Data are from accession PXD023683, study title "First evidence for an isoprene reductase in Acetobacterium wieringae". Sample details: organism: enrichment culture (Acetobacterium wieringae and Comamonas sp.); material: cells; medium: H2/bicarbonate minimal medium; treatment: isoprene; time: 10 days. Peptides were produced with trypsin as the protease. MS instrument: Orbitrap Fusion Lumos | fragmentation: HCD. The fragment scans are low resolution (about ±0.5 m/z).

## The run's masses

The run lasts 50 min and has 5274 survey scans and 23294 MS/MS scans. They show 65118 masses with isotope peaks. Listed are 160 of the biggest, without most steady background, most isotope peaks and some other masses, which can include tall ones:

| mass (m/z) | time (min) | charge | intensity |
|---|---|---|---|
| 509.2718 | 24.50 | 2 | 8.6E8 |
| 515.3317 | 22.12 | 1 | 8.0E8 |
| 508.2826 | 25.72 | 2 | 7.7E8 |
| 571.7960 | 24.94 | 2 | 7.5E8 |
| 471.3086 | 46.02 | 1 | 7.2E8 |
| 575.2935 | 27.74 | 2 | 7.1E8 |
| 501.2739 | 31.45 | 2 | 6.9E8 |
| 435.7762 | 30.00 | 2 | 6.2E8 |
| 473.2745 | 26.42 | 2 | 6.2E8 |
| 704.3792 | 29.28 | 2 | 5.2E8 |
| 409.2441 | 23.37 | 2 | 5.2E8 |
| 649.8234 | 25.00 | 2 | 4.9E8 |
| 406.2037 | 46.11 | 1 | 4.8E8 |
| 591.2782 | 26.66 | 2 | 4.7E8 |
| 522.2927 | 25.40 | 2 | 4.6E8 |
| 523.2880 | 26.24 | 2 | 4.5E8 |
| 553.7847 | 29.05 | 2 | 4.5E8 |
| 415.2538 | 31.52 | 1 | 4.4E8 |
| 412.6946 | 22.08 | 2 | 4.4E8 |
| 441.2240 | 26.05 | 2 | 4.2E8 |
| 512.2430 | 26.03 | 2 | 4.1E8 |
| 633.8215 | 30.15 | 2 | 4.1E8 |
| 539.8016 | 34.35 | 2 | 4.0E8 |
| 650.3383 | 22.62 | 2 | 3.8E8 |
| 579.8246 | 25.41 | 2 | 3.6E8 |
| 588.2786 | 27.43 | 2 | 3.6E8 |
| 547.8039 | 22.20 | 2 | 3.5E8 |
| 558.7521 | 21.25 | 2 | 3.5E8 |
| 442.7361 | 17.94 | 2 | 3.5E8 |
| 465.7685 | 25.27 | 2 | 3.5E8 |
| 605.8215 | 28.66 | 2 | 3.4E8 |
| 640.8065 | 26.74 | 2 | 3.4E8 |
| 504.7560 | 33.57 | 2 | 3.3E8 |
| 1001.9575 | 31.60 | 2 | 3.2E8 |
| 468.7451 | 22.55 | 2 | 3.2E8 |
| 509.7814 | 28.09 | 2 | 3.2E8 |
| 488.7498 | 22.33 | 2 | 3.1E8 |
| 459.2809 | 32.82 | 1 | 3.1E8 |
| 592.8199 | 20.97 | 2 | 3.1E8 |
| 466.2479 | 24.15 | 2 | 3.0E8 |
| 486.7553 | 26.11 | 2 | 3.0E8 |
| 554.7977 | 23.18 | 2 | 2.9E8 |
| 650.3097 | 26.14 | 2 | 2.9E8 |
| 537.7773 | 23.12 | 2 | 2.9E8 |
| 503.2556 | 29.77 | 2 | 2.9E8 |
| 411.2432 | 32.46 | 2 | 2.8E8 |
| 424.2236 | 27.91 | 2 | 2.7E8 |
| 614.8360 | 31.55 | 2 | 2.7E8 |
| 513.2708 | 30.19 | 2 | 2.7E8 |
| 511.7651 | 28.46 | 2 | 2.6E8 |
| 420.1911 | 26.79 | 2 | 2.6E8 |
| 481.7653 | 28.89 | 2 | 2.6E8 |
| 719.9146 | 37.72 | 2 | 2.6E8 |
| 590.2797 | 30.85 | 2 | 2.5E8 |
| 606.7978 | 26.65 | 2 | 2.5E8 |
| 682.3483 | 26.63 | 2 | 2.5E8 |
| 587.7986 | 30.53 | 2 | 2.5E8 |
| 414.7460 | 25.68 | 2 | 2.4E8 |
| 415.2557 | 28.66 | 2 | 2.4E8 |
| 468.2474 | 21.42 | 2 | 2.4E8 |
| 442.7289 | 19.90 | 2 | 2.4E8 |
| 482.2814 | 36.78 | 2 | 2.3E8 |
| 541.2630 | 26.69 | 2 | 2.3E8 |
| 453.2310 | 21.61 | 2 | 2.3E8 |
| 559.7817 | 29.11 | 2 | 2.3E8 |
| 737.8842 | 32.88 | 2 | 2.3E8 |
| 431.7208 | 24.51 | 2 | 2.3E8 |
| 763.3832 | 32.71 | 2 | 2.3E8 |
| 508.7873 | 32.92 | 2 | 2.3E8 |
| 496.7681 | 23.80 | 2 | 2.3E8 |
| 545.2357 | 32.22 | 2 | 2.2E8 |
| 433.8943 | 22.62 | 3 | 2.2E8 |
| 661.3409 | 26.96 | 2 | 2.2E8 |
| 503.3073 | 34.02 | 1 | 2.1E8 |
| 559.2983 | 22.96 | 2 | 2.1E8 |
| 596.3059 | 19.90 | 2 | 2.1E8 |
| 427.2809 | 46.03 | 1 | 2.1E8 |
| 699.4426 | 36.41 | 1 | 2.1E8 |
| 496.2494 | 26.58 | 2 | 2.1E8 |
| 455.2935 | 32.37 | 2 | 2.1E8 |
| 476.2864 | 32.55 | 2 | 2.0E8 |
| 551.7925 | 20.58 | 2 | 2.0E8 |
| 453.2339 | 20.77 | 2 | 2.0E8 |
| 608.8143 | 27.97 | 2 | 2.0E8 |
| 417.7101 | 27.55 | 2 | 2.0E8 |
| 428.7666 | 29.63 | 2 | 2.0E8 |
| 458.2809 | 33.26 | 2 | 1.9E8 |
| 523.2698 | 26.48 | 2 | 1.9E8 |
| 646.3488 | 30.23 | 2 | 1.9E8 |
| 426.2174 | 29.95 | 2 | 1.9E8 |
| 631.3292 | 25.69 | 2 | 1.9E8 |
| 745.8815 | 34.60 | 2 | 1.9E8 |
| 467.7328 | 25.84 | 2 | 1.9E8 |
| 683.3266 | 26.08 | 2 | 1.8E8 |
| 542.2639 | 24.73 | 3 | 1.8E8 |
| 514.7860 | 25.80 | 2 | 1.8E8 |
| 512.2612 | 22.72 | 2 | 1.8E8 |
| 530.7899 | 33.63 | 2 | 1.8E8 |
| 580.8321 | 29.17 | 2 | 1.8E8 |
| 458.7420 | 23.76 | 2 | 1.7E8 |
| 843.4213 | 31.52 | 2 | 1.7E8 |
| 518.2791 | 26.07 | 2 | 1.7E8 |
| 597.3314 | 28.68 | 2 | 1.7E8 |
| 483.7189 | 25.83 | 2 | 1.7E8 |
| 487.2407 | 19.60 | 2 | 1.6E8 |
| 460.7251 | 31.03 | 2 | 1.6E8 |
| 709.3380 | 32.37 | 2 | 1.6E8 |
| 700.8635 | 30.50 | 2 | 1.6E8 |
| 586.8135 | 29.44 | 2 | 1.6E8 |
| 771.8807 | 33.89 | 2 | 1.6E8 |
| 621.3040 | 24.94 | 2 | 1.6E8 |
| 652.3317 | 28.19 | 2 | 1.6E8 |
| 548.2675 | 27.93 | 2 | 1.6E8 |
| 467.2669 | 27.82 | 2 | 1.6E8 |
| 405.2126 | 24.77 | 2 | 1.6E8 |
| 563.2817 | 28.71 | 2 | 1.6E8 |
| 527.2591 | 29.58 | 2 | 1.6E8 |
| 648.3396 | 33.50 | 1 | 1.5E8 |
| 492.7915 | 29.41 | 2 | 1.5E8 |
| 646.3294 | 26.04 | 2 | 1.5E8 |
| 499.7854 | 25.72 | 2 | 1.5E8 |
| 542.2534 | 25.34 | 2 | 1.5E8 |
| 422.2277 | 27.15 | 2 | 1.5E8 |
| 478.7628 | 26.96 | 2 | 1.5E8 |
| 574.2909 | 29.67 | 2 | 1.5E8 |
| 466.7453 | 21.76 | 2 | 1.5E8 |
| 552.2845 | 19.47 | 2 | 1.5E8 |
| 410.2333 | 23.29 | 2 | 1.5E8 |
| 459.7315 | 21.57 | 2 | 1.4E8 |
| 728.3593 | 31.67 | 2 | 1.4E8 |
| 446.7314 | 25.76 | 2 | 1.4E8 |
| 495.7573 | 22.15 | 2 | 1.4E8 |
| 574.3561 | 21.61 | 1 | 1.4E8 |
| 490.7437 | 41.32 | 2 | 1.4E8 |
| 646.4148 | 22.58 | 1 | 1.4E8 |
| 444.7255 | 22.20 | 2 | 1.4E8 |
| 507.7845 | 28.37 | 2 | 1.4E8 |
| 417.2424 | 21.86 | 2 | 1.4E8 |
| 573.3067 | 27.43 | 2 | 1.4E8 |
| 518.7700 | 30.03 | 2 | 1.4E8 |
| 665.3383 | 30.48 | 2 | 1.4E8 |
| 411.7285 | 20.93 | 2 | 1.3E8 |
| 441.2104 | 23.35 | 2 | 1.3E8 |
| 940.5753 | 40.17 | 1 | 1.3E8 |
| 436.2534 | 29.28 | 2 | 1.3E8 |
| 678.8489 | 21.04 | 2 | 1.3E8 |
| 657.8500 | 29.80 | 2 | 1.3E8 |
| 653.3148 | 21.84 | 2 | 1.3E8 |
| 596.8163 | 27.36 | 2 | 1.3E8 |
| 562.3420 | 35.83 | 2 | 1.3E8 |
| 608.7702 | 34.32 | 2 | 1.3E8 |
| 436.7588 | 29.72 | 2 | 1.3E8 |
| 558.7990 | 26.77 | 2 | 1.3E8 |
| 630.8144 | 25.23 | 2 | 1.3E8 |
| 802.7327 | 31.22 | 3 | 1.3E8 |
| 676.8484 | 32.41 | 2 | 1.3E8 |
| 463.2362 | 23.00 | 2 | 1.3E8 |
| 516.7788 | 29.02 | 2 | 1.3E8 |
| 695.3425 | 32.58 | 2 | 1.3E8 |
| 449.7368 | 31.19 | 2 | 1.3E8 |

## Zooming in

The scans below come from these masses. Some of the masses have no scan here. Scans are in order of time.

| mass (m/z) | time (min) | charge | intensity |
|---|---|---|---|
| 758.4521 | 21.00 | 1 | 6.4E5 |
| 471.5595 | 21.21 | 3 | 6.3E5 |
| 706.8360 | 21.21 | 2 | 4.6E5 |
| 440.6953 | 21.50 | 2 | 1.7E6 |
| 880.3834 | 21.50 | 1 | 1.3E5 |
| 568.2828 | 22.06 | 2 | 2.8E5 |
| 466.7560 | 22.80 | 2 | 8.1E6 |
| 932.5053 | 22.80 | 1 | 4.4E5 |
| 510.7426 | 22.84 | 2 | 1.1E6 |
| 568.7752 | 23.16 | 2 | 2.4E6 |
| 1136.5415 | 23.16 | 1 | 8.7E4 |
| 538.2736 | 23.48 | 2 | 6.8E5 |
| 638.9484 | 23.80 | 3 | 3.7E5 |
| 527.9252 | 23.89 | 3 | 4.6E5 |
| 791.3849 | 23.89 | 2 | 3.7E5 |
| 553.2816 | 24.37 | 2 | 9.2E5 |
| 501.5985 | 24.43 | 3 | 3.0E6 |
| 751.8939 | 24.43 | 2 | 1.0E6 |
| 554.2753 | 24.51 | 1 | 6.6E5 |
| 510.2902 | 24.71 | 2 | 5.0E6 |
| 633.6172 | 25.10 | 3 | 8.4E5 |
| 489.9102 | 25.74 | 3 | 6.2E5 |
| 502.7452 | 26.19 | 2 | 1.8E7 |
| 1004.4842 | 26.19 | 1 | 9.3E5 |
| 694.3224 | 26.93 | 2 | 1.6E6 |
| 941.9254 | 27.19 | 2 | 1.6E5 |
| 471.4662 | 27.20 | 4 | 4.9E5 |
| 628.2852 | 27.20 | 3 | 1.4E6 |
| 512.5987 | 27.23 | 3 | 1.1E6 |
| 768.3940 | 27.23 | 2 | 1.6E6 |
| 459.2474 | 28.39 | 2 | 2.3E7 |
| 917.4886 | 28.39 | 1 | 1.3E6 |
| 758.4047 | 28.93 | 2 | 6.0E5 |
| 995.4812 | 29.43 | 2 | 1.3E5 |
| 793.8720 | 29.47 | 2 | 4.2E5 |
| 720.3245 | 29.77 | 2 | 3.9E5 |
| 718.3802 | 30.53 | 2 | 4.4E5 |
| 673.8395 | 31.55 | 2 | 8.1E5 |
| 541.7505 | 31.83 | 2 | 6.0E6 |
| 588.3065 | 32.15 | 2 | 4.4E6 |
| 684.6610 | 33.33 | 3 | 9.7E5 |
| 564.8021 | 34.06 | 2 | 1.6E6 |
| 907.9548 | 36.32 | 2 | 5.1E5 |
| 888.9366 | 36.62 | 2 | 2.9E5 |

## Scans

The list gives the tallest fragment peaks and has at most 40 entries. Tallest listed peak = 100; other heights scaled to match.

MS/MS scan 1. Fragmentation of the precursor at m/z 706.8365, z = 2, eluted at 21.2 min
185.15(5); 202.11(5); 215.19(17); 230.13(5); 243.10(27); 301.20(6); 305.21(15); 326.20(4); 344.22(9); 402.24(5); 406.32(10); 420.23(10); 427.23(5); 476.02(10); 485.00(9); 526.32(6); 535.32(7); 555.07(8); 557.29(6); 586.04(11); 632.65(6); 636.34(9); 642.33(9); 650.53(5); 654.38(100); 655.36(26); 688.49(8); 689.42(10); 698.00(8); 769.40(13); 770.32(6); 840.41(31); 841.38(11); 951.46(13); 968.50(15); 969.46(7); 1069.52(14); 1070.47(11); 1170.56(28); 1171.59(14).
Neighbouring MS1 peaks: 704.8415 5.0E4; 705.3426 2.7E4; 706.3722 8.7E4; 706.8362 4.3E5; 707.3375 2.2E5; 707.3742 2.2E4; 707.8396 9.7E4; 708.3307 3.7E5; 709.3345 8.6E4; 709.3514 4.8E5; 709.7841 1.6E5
Peaks accounted for:
y3	305.21
y4	420.23
y5	557.29
y6	654.38
y7	769.40
y8	840.41
y9	968.50
y9 2+	485.00
y10	1069.52
y10 2+	535.32
y11	1170.56
y11 2+	586.04
y12 2+	650.53
b2	243.10
b3	344.22
y2-H2O	230.13
y4-H2O	402.24
y6-H2O	636.34
y9-NH3	951.46
y10-H2O 2+	526.32
b3-H2O	326.20
b4-H2O	427.23
a2	215.19
parent-H2O 2+	698.00
y6 13C	655.36
y7 13C	770.32
y8 13C	841.38
y9 13C	969.46
y10 13C	1070.47
y11 13C	1171.59
Putative peptide: IETTQADPHDGTK - 99%

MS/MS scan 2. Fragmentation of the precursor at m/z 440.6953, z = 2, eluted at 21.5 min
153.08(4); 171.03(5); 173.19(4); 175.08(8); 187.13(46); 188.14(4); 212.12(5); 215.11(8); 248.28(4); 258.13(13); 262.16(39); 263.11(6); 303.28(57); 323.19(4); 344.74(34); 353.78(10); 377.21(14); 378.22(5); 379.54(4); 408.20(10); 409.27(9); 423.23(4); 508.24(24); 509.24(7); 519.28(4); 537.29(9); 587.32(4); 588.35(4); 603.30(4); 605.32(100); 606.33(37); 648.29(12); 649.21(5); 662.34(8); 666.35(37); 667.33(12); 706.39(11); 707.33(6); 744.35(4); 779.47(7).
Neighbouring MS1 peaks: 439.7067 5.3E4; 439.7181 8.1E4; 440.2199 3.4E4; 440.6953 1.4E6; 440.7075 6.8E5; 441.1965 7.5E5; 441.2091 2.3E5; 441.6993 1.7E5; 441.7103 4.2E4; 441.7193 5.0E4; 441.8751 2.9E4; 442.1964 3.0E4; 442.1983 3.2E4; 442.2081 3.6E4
Peaks accounted for:
y2	262.16
y3	377.21
y4	508.24
y5	605.32
y5 2+	303.28
y6	706.39
y6 2+	353.78
y5-H2O	587.32
y5-NH3	588.35
b3-H2O	258.13
a3	248.28
b2 or y1	175.08
y3 13C	378.22
y4 13C	509.24
y5 13C	606.33
y6 13C	707.33
Putative peptide: SSTPMDSR - 98%

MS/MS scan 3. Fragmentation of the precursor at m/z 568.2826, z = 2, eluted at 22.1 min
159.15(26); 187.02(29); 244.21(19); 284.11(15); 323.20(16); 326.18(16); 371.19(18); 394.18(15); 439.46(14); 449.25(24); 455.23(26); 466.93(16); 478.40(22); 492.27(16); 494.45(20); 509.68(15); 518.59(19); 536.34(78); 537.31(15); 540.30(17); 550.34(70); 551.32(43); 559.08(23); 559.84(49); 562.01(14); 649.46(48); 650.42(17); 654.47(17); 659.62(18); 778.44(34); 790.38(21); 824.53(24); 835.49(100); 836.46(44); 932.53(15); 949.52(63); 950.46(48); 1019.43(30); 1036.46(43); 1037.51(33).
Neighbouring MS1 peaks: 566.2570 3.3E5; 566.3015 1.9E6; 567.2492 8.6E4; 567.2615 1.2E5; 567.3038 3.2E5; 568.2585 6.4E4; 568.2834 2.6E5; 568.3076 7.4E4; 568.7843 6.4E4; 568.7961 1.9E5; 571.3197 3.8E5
Peaks accounted for:
y5	449.25
y6	536.34
y7	649.46
y8	778.44
y9	835.49
y10	949.52
y11	1036.46
b2	187.02
b10	932.53
b3-NH3	284.11
a2	159.15
y6 13C	537.31
y7 13C	650.42
y9 13C	836.46
y10 13C	950.46
y11 13C	1037.51
Putative peptide: VSNGELSGTSGK - 99%

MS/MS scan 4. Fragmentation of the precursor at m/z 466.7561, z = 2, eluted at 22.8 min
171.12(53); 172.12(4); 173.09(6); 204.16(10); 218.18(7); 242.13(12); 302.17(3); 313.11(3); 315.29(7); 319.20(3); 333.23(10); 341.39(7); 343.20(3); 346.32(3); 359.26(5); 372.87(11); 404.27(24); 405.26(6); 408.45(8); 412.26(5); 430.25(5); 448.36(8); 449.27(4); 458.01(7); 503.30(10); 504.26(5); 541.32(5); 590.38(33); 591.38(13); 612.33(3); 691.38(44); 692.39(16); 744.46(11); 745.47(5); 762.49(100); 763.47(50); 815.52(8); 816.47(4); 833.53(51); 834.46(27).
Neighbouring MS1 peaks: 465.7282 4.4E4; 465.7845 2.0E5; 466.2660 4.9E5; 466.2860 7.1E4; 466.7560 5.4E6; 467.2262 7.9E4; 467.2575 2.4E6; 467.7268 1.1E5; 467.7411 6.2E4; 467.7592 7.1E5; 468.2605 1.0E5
Peaks accounted for:
y2	204.16
y3	333.23
y4	404.27
y5	503.30
y6	590.38
y7	691.38
y7 2+	346.32
y8	762.49
y9	833.53
b2	171.12
b3	242.13
b4	343.20
b5	430.25
y8-H2O	744.46
y8-H2O 2+	372.87
y9-H2O	815.52
b5-H2O	412.26
y4 13C	405.26
y6 13C	591.38
y7 13C	692.39
y8 13C	763.47
y9 13C	834.46
Putative peptide: VAATSVAEGK - 99%

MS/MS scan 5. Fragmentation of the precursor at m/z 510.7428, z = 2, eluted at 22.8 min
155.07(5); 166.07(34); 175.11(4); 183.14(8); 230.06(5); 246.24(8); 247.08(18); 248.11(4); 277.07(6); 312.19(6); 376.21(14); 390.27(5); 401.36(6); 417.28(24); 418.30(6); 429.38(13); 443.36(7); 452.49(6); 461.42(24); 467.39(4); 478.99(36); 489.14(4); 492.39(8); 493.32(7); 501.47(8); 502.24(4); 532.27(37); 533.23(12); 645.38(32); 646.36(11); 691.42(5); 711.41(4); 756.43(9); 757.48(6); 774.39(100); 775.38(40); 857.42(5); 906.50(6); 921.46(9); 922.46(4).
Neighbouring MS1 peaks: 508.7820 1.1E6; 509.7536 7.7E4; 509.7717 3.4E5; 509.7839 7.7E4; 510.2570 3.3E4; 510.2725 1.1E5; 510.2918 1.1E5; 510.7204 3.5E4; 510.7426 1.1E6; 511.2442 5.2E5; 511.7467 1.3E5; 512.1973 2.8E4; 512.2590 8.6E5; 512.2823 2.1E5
Peaks accounted for:
y1	175.11
y4	417.28
y5	532.27
y6	645.38
y7	774.39
y8	921.46
y8 2+	461.42
b2	247.08
b3	376.21
b4	489.14
y7-H2O	756.43
y4 13C	418.30
y5 13C	533.23
y6 13C	646.36
y7 13C	775.38
y8 13C	922.46
Putative peptide: VM[Oxidation]EIDGQGR - 99%

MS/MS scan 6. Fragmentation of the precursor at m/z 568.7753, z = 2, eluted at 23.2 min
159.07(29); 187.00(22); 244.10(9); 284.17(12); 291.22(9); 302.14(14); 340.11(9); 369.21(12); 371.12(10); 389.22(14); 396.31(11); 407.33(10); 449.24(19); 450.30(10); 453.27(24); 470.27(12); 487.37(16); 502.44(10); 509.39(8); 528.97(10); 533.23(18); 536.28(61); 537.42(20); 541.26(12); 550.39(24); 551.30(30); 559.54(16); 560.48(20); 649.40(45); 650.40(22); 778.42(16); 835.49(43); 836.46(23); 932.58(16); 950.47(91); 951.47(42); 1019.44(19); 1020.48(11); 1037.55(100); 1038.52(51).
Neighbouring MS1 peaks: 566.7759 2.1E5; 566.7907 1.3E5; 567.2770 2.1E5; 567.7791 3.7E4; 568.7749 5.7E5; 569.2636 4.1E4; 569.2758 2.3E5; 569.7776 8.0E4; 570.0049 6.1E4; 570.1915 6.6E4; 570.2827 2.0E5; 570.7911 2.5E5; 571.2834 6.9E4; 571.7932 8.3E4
Against scan 3, the neutral mass is about 0.99 Da heavier. The peaks in common include that scan's b2, y5, y6, y7, y8 and y9.
Peaks accounted for:
y3	291.22
y5	449.24
y6	536.28
y7	649.40
y8	778.42
y9	835.49
y10	950.47
y11	1037.55
b2	187.00
b3	302.14
y11-H2O	1019.44
b3-H2O	284.17
b5-H2O	470.27
a2	159.07
y6 13C	537.42
y7 13C	650.40
y9 13C	836.46
y10 13C	951.47
y11 13C	1038.52
Putative peptide: VSN[Deamidated]GELSGTSGK - 99%

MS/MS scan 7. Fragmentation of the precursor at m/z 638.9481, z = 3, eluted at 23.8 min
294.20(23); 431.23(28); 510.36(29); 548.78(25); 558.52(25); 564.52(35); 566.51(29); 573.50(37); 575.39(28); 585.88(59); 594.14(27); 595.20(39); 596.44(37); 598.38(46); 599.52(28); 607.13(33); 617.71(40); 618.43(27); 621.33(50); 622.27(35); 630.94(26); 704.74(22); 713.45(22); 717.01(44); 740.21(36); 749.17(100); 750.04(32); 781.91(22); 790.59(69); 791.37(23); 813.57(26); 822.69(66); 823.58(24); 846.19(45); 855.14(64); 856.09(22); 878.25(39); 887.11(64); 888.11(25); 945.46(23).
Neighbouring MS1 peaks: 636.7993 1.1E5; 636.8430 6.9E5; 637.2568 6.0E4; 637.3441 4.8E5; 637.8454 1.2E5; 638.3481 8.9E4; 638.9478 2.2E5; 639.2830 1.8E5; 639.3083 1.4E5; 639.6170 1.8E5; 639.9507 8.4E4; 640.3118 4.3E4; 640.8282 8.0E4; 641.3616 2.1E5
Peaks accounted for:
y2	294.20
y3	431.23
y5	573.50
y8	945.46
y10 2+	598.38
y12 2+	713.45
y13 2+	749.17
y14 2+	822.69
y14 3+	548.78
y15 2+	887.11
y14-H2O 2+	813.57
Putative peptide: AAEM[Oxidation]ATEHLEENAAHM[Oxidation]K - 99%

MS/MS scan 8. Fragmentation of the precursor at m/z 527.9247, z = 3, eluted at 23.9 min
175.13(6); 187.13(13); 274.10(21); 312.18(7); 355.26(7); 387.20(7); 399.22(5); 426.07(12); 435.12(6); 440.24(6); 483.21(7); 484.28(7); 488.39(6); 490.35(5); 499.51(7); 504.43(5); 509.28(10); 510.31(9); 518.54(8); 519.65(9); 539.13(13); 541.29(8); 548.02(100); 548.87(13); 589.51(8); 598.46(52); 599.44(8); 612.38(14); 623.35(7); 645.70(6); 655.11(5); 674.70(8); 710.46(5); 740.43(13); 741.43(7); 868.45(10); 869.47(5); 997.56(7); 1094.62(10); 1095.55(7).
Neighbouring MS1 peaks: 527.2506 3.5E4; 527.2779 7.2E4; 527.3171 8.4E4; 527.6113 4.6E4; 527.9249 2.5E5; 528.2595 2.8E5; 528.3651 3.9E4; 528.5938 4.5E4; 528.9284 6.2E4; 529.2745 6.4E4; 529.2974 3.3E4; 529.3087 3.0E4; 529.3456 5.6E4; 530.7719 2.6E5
Peaks accounted for:
y1	175.13
y2	312.18
y3	440.24
y4	541.29
y5	612.38
y6	740.43
y7	868.45
y8	997.56
y8 2+	499.51
y9	1094.62
y9 2+	548.02
y10 2+	598.46
y11 2+	655.11
b3	274.10
b4	387.20
b5	488.39
y8-H2O 2+	490.35
y10-H2O 2+	589.51
y12-H2O 2+	710.46
y7-H2O 2+ or y7-NH3 2+	426.07
y9-H2O 2+ or y9-NH3 2+	539.13
y6 13C	741.43
y7 13C	869.47
y9 13C	1095.55
Putative peptide: SGELTPEQQATQHR - 99%

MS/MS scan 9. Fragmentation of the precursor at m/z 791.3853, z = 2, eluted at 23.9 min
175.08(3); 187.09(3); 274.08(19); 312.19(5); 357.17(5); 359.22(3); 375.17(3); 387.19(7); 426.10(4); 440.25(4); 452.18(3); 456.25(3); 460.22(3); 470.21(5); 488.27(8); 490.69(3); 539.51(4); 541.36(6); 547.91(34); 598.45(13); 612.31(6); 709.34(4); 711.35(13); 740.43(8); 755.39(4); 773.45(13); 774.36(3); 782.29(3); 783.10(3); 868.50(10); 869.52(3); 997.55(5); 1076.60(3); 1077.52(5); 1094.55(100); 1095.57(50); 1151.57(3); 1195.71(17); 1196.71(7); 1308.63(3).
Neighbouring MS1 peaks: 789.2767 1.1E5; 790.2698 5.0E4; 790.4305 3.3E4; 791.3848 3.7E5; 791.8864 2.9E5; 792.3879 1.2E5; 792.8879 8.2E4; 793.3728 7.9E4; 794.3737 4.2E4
Same neutral mass as scan 8, at another charge and at about the same time. Shared peaks include scan 8's y4, y5, y6, y7, y8, y9, y9 2+ and y10 2+.
Peaks accounted for:
y1	175.08
y2	312.19
y3	440.25
y4	541.36
y5	612.31
y6	740.43
y7	868.50
y8	997.55
y9	1094.55
y9 2+	547.91
y10	1195.71
y10 2+	598.45
y11	1308.63
b3	274.08
b4	387.19
b5	488.27
y9-H2O	1076.60
y9-NH3	1077.52
b5-H2O	470.21
a4	359.22
a5	460.22
y7 13C	869.52
y9 13C	1095.57
y10 13C	1196.71
Putative peptide: SGELTPEQQATQHR - 99%

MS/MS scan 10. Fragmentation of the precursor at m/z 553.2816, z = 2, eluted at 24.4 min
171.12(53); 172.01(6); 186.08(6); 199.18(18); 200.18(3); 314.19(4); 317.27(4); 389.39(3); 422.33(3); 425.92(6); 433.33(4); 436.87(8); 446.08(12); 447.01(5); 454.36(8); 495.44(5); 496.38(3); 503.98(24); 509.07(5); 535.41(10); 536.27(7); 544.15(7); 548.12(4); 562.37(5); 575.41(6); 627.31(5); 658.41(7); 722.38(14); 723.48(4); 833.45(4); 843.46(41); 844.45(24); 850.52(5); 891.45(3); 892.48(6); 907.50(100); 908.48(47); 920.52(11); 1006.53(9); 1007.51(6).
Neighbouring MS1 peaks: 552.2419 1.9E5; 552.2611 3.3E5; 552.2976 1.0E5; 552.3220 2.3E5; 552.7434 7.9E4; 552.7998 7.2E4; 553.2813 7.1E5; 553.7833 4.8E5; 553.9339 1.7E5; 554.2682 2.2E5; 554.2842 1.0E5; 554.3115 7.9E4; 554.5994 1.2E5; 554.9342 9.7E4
Peaks accounted for:
y3	317.27
y5	575.41
y6	722.38
y7	850.52
y7 2+	425.92
y8	907.50
y8 2+	454.36
y9	1006.53
y9 2+	503.98
b2	199.18
y7-NH3	833.45
a2	171.12
y6 13C	723.48
y8 13C	908.48
y9 13C	1007.51
Putative peptide: VVGQM[Oxidation]EEGLK - 99%

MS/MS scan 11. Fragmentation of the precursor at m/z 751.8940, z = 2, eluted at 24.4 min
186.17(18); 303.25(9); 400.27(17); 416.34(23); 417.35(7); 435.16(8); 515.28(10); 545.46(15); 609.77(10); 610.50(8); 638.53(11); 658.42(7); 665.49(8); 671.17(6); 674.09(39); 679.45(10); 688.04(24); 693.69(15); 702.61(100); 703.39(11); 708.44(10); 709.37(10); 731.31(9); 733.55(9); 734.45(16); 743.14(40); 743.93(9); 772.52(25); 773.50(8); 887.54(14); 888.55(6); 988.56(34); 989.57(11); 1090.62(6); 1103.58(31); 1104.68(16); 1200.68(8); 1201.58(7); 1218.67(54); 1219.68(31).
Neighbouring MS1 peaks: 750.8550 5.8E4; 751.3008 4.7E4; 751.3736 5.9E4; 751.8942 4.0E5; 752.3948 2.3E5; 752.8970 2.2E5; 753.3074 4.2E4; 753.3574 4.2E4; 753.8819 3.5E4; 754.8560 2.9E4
Peaks accounted for:
y2	303.25
y3	416.34
y4	545.46
y5	658.42
y6	772.52
y7	887.54
y8	988.56
y9	1103.58
y10	1218.67
y10 2+	609.77
y11 2+	674.09
y12 2+	702.61
b4	400.27
b5	515.28
b7	731.31
b11	1200.68
y7-H2O 2+	435.16
parent-H2O 2+	743.14
y3 13C	417.35
y6 13C	773.50
y7 13C	888.55
y8 13C	989.57
y9 13C	1104.68
y10 13C	1219.68
Putative peptide: VGKDDTDNLEIRK - 99%

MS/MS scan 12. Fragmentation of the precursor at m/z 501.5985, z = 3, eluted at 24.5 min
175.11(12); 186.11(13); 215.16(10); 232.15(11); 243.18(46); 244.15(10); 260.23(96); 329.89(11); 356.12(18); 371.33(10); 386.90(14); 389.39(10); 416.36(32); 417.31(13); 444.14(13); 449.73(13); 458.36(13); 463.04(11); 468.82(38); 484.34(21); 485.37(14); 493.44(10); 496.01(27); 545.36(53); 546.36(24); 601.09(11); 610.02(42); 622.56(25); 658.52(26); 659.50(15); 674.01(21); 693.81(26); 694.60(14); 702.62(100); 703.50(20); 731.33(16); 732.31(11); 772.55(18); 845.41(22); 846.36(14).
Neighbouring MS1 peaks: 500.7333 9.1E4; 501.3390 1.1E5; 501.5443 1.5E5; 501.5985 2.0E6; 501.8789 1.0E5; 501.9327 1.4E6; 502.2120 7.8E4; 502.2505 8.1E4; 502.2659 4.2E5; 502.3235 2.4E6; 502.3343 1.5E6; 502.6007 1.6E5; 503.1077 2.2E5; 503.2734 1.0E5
Same neutral mass as scan 11, in a different charge state and at about the same time. The peaks in common include scan 11's b7, y3, y4, y5, y6, y10 2+, y11 2+ and y12 2+.
Peaks accounted for:
y3	416.36
y4	545.36
y5	658.52
y5 2+	329.89
y6	772.55
y6 2+	386.90
y10 2+	610.02
y11 2+	674.01
y12 2+	702.62
y12 3+	468.82
b7	731.33
b8	845.41
b11 2+ or y10-H2O 2+	601.09
y4 13C	546.36
b8 13C	846.36
Putative peptide: VGKDDTDNLEIRK - 99%

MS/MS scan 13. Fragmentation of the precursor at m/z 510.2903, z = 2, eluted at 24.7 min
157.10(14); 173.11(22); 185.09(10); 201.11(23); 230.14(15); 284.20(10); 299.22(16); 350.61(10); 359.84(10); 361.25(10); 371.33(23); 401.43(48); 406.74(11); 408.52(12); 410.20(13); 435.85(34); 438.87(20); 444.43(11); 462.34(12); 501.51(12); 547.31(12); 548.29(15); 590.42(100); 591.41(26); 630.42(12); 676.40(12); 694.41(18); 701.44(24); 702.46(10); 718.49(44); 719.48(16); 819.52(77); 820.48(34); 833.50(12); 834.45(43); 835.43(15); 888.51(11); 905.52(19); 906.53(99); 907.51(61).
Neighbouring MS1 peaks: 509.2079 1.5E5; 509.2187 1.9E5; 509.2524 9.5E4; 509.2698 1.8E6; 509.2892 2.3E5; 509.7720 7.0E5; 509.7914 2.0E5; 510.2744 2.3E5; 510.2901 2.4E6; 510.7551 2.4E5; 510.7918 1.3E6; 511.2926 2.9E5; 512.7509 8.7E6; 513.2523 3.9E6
Peaks accounted for:
y3	361.25
y4	462.34
y6	590.42
y7	718.49
y7 2+	359.84
y8	819.52
y8 2+	410.20
y9	906.53
b2	201.11
y7-NH3	701.44
y8-H2O 2+	401.43
y9-H2O	888.51
b3-H2O	284.20
a2	173.11
parent-H2O 2+	501.51
y6 13C	591.41
y7-NH3 13C	702.46
y7 13C	719.48
y8 13C	820.48
y9 13C	907.51
Putative peptide: ISTQGATTIK - 99%

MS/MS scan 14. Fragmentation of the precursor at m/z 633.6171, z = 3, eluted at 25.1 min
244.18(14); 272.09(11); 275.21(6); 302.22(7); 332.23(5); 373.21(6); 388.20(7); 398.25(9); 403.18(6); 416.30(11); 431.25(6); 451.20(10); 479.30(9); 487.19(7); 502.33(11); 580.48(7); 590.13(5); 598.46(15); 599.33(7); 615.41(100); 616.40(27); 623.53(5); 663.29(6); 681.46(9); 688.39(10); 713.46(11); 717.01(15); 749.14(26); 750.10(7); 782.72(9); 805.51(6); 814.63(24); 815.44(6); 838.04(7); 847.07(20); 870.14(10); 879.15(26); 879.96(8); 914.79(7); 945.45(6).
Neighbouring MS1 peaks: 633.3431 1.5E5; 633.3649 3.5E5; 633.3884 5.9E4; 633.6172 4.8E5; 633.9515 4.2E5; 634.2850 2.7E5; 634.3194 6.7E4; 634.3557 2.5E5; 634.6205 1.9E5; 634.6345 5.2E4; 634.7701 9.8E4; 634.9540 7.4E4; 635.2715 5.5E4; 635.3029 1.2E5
Relative to scan 7, the neutral mass is about 15.99 Da lighter. The peaks in common include that scan's y3, y8, y10 2+, y12 2+ and y13 2+. Moved by the same mass, divided by the ion's charge: scan 7's y14 2+ to 814.63, y15 2+ to 879.15.
Peaks accounted for:
y3	431.25
y4	502.33
y8	945.45
y10 2+	598.46
y12 2+	713.46
y13 2+	749.14
y14 2+	814.63
y15 2+	879.15
b3	272.09
b4	403.18
y14-H2O 2+	805.51
a3	244.18
Putative peptide: AAEMATEHLEENAAHM[Oxidation]K - 99%

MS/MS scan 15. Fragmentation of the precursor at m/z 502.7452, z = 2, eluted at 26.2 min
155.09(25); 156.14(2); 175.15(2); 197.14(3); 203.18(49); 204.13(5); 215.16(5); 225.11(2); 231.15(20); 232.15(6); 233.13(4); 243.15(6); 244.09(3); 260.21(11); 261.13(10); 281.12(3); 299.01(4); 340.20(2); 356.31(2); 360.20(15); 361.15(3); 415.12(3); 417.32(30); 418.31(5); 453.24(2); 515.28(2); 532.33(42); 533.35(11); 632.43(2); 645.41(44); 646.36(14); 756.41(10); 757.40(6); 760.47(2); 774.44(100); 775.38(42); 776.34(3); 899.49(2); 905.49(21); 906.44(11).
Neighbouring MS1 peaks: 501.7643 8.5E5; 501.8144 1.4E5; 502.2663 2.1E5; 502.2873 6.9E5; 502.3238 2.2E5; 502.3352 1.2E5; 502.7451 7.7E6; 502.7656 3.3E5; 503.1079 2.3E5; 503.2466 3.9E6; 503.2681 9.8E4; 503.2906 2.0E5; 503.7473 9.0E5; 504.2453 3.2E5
Relative to scan 5, this peptide measures about 16.00 Da lighter. Recurring here: scan 5's y1, y4, y5, y6 and y7. Shifted by that mass, divided by the ion's charge: that scan's b2 to 231.15, y8 to 905.49, y8 2+ to 453.24.
Peaks accounted for:
y1	175.15
y2	232.15
y4	417.32
y5	532.33
y6	645.41
y7	774.44
y8	905.49
y8 2+	453.24
b2	231.15
y2-NH3	215.16
y5-NH3	515.28
a2	203.18
b3 or y3	360.20
b7-NH3 or y7-H2O	756.41
y4 13C	418.31
y5 13C	533.35
y6 13C	646.36
y7 13C	775.38
y8 13C	906.44
Putative peptide: VMEIDGQGR - 99%

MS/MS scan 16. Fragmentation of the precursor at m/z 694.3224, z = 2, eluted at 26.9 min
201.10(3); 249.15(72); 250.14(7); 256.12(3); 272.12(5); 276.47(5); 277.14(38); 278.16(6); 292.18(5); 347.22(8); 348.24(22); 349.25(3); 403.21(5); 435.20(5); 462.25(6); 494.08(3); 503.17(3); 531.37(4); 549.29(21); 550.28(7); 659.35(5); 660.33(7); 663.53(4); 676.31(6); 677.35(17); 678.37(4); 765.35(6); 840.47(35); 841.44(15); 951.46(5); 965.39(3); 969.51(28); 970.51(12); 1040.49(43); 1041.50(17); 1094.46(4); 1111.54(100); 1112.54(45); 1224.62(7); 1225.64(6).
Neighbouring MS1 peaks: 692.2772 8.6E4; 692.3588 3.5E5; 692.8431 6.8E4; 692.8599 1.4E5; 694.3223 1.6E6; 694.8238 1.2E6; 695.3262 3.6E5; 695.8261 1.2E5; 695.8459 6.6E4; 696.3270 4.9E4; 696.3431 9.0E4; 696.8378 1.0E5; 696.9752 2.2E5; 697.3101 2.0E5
Peaks accounted for:
y3	347.22
y4	462.25
y5	549.29
y6	677.35
y7	840.47
y8	969.51
y9	1040.49
y10	1111.54
b2	277.14
b3	348.24
b9	1041.50
y6-H2O	659.35
y6-NH3	660.33
y8-H2O	951.46
a2	249.15
y5 13C	550.28
y6 13C	678.37
y7 13C	841.44
y8 13C	970.51
Putative peptide: YLAAEYQSDAEK - 99%

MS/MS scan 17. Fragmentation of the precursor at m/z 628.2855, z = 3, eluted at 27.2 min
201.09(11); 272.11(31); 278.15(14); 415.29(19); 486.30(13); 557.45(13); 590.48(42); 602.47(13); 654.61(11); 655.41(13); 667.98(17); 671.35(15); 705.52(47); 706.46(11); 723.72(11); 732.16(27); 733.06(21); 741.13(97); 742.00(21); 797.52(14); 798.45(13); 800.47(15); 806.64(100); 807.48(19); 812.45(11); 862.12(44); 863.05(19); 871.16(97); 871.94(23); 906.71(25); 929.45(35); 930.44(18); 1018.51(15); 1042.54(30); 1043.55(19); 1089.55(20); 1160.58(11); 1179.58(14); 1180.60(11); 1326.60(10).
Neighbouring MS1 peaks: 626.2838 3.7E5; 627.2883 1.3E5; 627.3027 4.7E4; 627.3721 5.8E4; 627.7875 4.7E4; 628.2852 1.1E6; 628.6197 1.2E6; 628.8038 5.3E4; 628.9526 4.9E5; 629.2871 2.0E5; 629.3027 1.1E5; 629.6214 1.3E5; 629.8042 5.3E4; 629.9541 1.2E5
Against scan 14, this peptide measures about 15.99 Da lighter. Recurring here: that scan's b3. Shifted by that mass, divided by the ion's charge: scan 14's y3 to 415.29, y4 to 486.30, y8 to 929.45, y10 2+ to 590.48, y12 2+ to 705.52.
Peaks accounted for:
y2	278.15
y3	415.29
y4	486.30
y5	557.45
y6	671.35
y7	800.47
y8	929.45
y9	1042.54
y10	1179.58
y10 2+	590.48
y12 2+	705.52
y13 2+	741.13
y14 2+	806.64
y15 2+	871.16
y16 2+	906.71
b3	272.11
b12	1326.60
y14-H2O 2+	797.52
y15-H2O 2+	862.12
y8 13C	930.44
y9 13C	1043.55
y10 13C	1180.60
Putative peptide: AAEMATEHLEENAAHMK - 99%

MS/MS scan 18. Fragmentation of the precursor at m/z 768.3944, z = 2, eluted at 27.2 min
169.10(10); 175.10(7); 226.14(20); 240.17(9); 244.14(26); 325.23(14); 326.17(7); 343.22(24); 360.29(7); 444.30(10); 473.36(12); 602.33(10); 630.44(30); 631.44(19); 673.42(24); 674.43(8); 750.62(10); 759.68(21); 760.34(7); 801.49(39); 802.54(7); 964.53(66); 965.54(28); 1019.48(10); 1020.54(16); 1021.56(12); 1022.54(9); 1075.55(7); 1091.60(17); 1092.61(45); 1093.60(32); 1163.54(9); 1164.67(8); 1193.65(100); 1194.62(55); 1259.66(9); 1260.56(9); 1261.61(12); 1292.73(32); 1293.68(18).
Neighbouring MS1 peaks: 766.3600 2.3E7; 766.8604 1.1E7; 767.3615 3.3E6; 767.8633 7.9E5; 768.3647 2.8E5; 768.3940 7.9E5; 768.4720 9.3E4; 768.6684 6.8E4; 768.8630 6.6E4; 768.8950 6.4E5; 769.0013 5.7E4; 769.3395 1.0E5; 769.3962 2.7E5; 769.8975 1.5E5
Peaks accounted for:
y1	175.10
y3	360.29
y4	473.36
y5	602.33
y6	673.42
y7	801.49
y8	964.53
y9	1092.61
y10	1193.65
y11	1292.73
b2	244.14
b3	343.22
b4	444.30
y9-NH3	1075.55
b2-H2O	226.14
b3-H2O	325.23
parent-H2O 2+	759.68
parent-NH3 2+	760.34
y6 13C	674.43
y7 13C	802.54
y8 13C	965.54
y9 13C	1093.60
y10 13C	1194.62
y11 13C	1293.68
Putative peptide: DKVTQYQAEINAR - 99%

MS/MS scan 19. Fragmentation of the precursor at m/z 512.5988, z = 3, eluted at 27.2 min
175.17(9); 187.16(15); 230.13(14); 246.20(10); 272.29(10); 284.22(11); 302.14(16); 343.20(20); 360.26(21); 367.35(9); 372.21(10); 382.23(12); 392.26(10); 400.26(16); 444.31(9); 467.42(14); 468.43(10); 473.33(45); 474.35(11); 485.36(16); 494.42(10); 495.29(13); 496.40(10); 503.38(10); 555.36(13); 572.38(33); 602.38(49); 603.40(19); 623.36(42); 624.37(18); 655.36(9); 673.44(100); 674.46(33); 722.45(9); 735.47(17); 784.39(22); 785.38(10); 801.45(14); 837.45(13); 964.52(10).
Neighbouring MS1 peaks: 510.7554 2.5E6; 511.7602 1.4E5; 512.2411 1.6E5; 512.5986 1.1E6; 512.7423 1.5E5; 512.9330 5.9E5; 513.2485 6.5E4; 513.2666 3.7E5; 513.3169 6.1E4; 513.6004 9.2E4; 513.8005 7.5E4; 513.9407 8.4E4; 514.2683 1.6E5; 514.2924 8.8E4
Same neutral mass as scan 18, at another charge and at about the same time. Shared peaks include that scan's b4, y1, y3, y4, y5, y6, y7 and y8.
Peaks accounted for:
y1	175.17
y2	246.20
y3	360.26
y4	473.33
y5	602.38
y6	673.44
y7	801.45
y8	964.52
b4	444.31
b5	572.38
b6	735.47
y6-H2O	655.36
y7-H2O 2+	392.26
b5-NH3	555.36
b3 or y3-NH3	343.20
y4 13C	474.35
y5 13C	603.40
y6 13C	674.46
Putative peptide: DKVTQYQAEINAR - 99%

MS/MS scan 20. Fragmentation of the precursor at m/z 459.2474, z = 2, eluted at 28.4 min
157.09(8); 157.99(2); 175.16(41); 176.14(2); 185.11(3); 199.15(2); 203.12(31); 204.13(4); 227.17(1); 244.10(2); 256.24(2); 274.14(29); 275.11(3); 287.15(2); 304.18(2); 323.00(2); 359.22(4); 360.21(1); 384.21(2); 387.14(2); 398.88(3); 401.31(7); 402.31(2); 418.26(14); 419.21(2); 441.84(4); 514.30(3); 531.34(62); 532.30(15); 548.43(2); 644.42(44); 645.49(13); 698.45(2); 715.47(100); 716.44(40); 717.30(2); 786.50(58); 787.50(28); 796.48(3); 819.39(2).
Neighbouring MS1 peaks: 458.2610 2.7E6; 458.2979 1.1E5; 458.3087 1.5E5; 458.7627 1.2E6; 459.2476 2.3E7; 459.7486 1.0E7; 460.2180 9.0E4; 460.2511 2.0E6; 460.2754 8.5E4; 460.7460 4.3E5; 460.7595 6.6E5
Peaks accounted for:
y2	304.18
y3	418.26
y4	531.34
y5	644.42
y6	715.47
y7	786.50
b2	203.12
b3	274.14
y1-H2O	157.09
y3-NH3	401.31
y4-NH3	514.30
y6-NH3	698.45
b2-H2O	185.11
b3-H2O	256.24
a4	359.22
y1 or a2	175.16
y3-NH3 13C	402.31
y3 13C	419.21
y4 13C	532.30
y5 13C	645.49
y6 13C	716.44
y7 13C	787.50
Putative peptide: MAAIINER - 99%

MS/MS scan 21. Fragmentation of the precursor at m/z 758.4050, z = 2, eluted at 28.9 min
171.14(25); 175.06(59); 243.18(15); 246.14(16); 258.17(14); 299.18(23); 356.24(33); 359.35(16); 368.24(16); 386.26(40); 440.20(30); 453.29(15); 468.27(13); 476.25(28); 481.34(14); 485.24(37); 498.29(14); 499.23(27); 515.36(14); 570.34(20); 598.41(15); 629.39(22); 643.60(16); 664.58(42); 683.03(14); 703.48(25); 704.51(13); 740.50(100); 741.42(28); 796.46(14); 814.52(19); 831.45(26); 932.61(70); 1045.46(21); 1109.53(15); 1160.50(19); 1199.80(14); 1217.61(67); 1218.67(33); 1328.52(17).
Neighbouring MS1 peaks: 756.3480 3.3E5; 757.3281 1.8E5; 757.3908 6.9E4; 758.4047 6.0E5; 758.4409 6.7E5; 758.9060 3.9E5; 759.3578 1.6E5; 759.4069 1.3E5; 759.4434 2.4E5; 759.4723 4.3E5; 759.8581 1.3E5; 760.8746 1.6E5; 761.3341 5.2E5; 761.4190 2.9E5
Peaks accounted for:
y2	246.14
y4	476.25
y6	703.48
y7	831.45
y8	932.61
y9	1045.46
y10	1160.50
y11	1217.61
b2	171.14
b3	299.18
b4	356.24
y7-NH3	814.52
y12-H2O 2+	664.58
b5-H2O	453.29
b8-NH3	796.46
y6 13C	704.51
y11 13C	1218.67
Putative peptide: VAQGDLTQQVETVK - 99%

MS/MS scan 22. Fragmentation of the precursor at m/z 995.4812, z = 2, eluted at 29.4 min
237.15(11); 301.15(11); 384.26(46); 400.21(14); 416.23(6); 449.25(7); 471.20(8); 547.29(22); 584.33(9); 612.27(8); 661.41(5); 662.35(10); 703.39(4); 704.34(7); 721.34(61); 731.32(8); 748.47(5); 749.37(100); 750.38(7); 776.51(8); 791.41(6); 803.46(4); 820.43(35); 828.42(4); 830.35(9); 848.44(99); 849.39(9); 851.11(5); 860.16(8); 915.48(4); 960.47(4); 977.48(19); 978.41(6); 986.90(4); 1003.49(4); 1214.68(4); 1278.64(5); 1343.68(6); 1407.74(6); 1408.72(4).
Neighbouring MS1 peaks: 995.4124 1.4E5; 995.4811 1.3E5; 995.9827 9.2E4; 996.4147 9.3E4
Peaks accounted for:
y6	661.41
y7	776.51
y9	1003.49
y11	1278.64
y12	1407.74
y12 2+	704.34
y15 2+	860.16
b11	1214.68
y15-H2O 2+	851.11
y12 13C	1408.72
Putative peptide: VTAPTIEQM[Oxidation]NIDANTEAR - 70%

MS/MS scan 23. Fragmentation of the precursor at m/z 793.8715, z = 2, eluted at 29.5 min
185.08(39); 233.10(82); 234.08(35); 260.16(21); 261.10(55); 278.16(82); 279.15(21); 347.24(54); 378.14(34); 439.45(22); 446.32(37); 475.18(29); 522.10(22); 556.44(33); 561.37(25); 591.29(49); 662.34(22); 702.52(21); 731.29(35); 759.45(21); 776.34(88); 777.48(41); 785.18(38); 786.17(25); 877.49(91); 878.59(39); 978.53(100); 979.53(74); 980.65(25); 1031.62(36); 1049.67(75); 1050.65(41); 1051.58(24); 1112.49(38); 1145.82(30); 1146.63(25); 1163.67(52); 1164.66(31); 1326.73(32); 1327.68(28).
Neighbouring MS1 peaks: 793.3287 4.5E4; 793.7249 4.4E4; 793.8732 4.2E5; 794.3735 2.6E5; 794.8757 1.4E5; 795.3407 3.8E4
Peaks accounted for:
y3	347.24
y4	446.32
y5	561.37
y6	662.34
y7	776.34
y8	877.49
y8 2+	439.45
y9	978.53
y10	1049.67
y11	1163.67
y12	1326.73
b2	261.10
y7-NH3	759.45
b5-H2O	591.29
a2	233.10
parent-H2O 2+	785.18
y7 13C	777.48
y8 13C	878.59
y9 13C	979.53
y10 13C	1050.65
y11 13C	1164.66
y12 13C	1327.68
Putative peptide: EMYNATTNTDVLSK - 99%

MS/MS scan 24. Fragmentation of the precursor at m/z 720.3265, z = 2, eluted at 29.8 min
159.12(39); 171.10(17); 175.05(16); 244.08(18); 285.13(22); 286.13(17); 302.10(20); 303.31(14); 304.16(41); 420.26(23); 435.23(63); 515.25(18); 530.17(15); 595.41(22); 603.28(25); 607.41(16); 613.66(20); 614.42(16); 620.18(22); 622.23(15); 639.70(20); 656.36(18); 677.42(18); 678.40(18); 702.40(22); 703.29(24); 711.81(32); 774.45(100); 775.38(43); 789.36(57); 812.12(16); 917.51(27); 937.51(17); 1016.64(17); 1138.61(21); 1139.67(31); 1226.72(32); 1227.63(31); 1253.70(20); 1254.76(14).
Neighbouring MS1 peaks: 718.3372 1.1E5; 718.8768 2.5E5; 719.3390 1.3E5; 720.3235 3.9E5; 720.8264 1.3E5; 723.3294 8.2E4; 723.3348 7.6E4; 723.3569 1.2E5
Peaks accounted for:
y4	420.26
y7	677.42
y8	774.45
y9	937.51
y12	1138.61
y13	1253.70
b2	302.10
y5-H2O	515.25
b2-NH3	285.13
parent-H2O 2+	711.81
y8 13C	775.38
y13 13C	1254.76
Putative peptide: WDGSGYPSGLSGEK - 90%

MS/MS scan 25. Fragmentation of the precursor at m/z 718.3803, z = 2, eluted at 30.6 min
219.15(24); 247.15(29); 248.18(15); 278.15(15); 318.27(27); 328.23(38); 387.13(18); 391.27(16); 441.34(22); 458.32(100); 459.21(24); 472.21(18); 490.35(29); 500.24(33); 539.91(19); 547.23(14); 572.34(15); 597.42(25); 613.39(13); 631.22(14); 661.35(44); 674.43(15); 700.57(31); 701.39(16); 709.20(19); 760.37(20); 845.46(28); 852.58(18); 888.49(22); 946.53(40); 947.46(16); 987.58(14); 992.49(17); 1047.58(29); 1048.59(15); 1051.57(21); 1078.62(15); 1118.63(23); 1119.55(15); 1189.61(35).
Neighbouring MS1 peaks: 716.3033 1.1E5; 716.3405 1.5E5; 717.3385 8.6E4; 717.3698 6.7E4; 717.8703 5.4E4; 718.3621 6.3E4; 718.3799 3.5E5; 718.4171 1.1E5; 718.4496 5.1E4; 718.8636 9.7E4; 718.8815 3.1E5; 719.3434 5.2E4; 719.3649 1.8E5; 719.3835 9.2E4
Peaks accounted for:
y5	547.23
y8	845.46
y9	946.53
y10	1047.58
y11	1118.63
y12	1189.61
b2	247.15
b3	318.27
b5	490.35
y4-H2O	458.32
b5-H2O	472.21
a2	219.15
y9 13C	947.46
y10 13C	1048.59
y11 13C	1119.55
Putative peptide: VFAATTQGLAETAR - 90%

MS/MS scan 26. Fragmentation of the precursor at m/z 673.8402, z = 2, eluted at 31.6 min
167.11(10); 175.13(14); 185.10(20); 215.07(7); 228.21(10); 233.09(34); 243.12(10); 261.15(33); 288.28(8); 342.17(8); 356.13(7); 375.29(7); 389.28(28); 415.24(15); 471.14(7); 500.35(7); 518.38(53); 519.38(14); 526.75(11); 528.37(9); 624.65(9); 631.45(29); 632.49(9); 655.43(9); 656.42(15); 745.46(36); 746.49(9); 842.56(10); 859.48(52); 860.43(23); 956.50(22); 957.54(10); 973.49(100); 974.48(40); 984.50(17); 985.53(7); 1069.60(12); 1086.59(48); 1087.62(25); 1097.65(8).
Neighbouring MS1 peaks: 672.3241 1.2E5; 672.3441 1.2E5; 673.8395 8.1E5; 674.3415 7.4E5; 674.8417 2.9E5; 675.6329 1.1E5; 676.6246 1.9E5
Peaks accounted for:
y1	175.13
y2	288.28
y3	389.28
y4	518.38
y5	631.45
y6	745.46
y7	859.48
y8	973.49
y9	1086.59
b2	261.15
y4-H2O	500.35
y7-NH3	842.56
y8-NH3	956.50
y9-NH3	1069.60
b2-H2O	243.12
b3-H2O	356.13
b4-NH3	471.14
a2	233.09
y4 13C	519.38
y5 13C	632.49
y6 13C	746.49
y7 13C	860.43
y8-NH3 13C	957.54
y8 13C	974.48
y9 13C	1087.62
Putative peptide: EMLNNNIETLR - 99%

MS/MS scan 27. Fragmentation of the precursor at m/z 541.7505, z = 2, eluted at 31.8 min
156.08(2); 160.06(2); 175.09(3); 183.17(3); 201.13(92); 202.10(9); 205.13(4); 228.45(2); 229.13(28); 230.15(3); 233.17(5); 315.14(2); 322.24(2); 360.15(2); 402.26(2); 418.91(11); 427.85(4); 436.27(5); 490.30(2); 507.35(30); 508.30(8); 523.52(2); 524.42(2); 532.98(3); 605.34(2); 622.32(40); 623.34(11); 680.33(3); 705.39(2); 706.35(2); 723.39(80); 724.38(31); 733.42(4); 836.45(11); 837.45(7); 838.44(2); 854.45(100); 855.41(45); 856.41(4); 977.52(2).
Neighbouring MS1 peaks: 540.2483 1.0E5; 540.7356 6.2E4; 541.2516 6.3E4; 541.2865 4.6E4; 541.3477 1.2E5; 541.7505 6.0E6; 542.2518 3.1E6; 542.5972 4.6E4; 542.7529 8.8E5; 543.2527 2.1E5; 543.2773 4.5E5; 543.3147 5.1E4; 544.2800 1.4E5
Peaks accounted for:
y1	175.09
y2	322.24
y3	436.27
y4	507.35
y5	622.32
y6	723.39
y7	854.45
y7 2+	427.85
b2	229.13
b3	360.15
y4-NH3	490.30
y5-NH3	605.34
y6-H2O	705.39
y7-H2O	836.45
y7-H2O 2+	418.91
a2	201.13
a7	733.42
parent-H2O 2+	532.98
y4 13C	508.30
y5 13C	623.34
y6 13C	724.38
y7 13C	855.41
Putative peptide: DIMTDANFR - 99%

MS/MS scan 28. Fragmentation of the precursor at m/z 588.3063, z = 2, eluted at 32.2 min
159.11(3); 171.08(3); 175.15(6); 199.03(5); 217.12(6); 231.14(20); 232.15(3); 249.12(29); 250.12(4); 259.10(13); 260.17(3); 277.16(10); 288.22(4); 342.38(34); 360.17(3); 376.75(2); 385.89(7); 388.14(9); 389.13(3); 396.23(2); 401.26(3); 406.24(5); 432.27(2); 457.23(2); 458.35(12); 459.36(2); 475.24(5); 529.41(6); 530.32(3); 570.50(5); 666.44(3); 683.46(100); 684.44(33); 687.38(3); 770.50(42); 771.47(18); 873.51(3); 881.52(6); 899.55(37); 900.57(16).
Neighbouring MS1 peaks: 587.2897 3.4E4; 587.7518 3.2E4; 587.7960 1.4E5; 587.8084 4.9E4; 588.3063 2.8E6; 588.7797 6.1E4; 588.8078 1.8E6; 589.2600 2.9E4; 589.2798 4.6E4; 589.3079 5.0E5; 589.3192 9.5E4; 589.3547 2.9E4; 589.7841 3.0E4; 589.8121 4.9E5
Peaks accounted for:
y1	175.15
y2	288.22
y3	401.26
y4	458.35
y5	529.41
y7	683.46
y7 2+	342.38
y8	770.50
y8 2+	385.89
y9	899.55
b2	277.16
b3	406.24
y7-NH3	666.44
y9-H2O	881.52
b2-H2O	259.10
b3-H2O	388.14
b4-H2O	475.24
a2	249.12
y4 13C	459.36
y5 13C	530.32
y7 13C	684.44
y8 13C	771.47
y9 13C	900.57
Putative peptide: EFESPGAGIIR - 99%

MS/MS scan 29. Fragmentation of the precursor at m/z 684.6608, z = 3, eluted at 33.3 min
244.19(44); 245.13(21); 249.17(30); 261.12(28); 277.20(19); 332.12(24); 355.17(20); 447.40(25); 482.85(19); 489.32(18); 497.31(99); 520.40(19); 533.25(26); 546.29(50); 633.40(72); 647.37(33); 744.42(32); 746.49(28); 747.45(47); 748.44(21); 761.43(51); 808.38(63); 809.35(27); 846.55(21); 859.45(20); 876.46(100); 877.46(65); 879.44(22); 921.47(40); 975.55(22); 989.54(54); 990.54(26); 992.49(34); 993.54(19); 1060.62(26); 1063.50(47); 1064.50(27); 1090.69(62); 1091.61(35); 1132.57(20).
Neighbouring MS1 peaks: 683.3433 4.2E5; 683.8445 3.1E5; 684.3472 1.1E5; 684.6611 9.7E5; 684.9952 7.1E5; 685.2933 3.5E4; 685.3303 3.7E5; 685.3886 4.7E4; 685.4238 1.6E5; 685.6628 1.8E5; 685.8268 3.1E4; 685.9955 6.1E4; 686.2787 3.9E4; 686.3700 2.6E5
Peaks accounted for:
y2	244.19
y5	489.32
y6	546.29
y7	633.40
y8	761.43
y9	876.46
y10	989.54
y11	1060.62
b7	808.38
b8	921.47
b9	992.49
b10	1063.50
y8-NH3	744.42
y9-NH3	859.45
b9-NH3	975.55
b7 13C	809.35
y9 13C	877.46
y10 13C	990.54
b9 13C	993.54
b10 13C	1064.50
Putative peptide: MKNDN[Deamidated]GFIAALDQSGGSTPK - 70%; MKN[Deamidated]DNGFIAALDQSGGSTPK - 15%

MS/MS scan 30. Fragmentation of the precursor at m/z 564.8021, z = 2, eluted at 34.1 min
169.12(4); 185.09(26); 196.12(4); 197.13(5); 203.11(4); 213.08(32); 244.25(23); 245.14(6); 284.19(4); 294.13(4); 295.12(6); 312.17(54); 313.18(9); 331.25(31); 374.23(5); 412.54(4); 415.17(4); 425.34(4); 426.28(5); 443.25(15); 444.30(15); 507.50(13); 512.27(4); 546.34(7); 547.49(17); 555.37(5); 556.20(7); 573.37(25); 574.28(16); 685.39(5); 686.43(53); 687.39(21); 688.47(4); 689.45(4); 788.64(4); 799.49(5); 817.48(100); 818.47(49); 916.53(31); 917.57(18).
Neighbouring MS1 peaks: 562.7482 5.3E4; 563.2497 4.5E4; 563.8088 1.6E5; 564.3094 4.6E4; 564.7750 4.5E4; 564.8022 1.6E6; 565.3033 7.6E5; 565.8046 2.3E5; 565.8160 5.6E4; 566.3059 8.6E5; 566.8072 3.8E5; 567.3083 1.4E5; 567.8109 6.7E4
Peaks accounted for:
y2	244.25
y3	331.25
y4	444.30
y5	573.37
y6	686.43
y7	817.48
y8	916.53
y9 2+	507.50
b2	213.08
b3	312.17
b4	443.25
b6	685.39
y4-H2O	426.28
y5-H2O	555.37
y7-H2O	799.49
b2-NH3	196.12
b3-H2O	294.13
b3-NH3	295.12
b4-H2O	425.34
a2	185.09
a3	284.19
a4	415.17
y6 13C	687.39
y7 13C	818.47
y8 13C	917.57
Putative peptide: DPVMIEISPK - 99%

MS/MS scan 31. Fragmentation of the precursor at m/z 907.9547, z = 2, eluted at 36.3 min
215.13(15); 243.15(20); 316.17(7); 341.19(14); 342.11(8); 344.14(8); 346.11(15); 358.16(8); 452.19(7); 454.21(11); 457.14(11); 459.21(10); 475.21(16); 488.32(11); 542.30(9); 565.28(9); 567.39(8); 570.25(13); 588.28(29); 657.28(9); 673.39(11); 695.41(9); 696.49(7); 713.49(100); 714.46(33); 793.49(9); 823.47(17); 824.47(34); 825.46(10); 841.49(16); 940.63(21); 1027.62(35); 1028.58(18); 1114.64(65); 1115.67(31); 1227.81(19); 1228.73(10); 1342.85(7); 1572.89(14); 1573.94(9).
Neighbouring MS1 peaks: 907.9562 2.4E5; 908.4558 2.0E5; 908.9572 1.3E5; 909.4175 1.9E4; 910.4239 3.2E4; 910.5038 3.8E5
Peaks accounted for:
y4	488.32
y6	713.49
y7	841.49
y8	940.63
y9	1027.62
y10	1114.64
y11	1227.81
y12	1342.85
y14	1572.89
b2	243.15
b3	358.16
b5	588.28
y6-H2O	695.41
y7-H2O	823.47
y7-NH3	824.47
b3-NH3	341.19
b5-H2O	570.25
a2	215.13
a6	673.39
y6 13C	714.46
y7-NH3 13C	825.46
y9 13C	1028.58
y10 13C	1115.67
y11 13C	1228.73
y14 13C	1573.94
Putative peptide: IEDDDLSSVQPQDLLK - 99%

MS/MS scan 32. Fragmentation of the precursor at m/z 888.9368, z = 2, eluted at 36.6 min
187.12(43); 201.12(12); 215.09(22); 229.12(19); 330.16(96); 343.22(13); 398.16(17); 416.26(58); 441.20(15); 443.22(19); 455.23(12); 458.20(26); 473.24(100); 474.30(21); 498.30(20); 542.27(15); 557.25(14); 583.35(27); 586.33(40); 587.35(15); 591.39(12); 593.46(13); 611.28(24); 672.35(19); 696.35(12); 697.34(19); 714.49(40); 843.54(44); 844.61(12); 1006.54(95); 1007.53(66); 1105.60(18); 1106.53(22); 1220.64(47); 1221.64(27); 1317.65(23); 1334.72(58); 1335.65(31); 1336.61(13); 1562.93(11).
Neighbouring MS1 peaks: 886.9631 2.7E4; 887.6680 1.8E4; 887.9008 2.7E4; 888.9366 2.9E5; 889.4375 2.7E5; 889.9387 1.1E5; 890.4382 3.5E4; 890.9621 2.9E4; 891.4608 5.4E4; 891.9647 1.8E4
Peaks accounted for:
y4	416.26
y5	473.24
y6	586.33
y7	714.49
y8	843.54
y9	1006.54
y10	1105.60
y11	1220.64
y12	1334.72
y14	1562.93
b2	215.09
b3	330.16
b4	443.22
b5	557.25
b6	672.35
y2-NH3	201.12
y4-H2O	398.16
y5-H2O	455.23
y7-H2O	696.35
y7-NH3	697.34
y12-NH3	1317.65
a2	187.12
y5 13C	474.30
y6 13C	587.35
y8 13C	844.61
y9 13C	1007.53
y11 13C	1221.64
y12 13C	1335.65
Putative peptide: DVDLNDVYEQLGPTAK - 99%

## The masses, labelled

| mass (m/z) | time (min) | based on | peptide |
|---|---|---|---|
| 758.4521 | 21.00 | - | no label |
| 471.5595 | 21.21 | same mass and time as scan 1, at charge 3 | IETTQADPHDGTK |
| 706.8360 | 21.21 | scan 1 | IETTQADPHDGTK |
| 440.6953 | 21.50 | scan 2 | SSTPMDSR |
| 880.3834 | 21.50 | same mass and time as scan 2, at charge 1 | SSTPMDSR |
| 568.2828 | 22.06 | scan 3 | VSNGELSGTSGK |
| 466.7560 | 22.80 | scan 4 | VAATSVAEGK |
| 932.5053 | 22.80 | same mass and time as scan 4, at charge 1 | VAATSVAEGK |
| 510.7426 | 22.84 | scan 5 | VM[Oxidation]EIDGQGR |
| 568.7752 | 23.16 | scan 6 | VSN[Deamidated]GELSGTSGK |
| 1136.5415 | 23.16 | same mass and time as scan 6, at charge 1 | VSN[Deamidated]GELSGTSGK |
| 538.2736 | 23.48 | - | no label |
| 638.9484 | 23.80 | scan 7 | AAEM[Oxidation]ATEHLEENAAHM[Oxidation]K |
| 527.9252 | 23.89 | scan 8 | SGELTPEQQATQHR |
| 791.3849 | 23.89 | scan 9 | SGELTPEQQATQHR |
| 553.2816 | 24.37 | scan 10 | VVGQM[Oxidation]EEGLK |
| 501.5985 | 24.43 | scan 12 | VGKDDTDNLEIRK |
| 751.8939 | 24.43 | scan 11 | VGKDDTDNLEIRK |
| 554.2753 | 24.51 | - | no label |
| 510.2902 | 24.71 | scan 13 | ISTQGATTIK |
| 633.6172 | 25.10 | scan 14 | AAEMATEHLEENAAHM[Oxidation]K |
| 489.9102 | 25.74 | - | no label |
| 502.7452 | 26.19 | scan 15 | VMEIDGQGR |
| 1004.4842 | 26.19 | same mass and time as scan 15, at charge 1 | VMEIDGQGR |
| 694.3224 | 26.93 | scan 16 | YLAAEYQSDAEK |
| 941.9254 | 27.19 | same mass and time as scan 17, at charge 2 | AAEMATEHLEENAAHMK |
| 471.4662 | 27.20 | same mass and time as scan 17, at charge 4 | AAEMATEHLEENAAHMK |
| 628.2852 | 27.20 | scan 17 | AAEMATEHLEENAAHMK |
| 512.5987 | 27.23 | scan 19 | DKVTQYQAEINAR |
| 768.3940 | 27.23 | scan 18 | DKVTQYQAEINAR |
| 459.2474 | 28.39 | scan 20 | MAAIINER |
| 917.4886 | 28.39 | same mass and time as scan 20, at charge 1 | MAAIINER |
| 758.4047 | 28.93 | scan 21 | VAQGDLTQQVETVK |
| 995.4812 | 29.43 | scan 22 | VTAPTIEQM[Oxidation]NIDANTEAR (uncertain) |
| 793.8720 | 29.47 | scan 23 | EMYNATTNTDVLSK |
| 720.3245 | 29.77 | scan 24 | WDGSGYPSGLSGEK |
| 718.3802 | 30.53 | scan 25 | VFAATTQGLAETAR |
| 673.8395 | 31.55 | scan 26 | EMLNNNIETLR |
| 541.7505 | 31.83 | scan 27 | DIMTDANFR |
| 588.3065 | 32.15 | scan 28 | EFESPGAGIIR |
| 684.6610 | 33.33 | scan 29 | MKNDN[Deamidated]GFIAALDQSGGSTPK (site uncertain) |
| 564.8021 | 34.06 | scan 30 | DPVMIEISPK |
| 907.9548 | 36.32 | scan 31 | IEDDDLSSVQPQDLLK |
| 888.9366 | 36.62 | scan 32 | DVDLNDVYEQLGPTAK |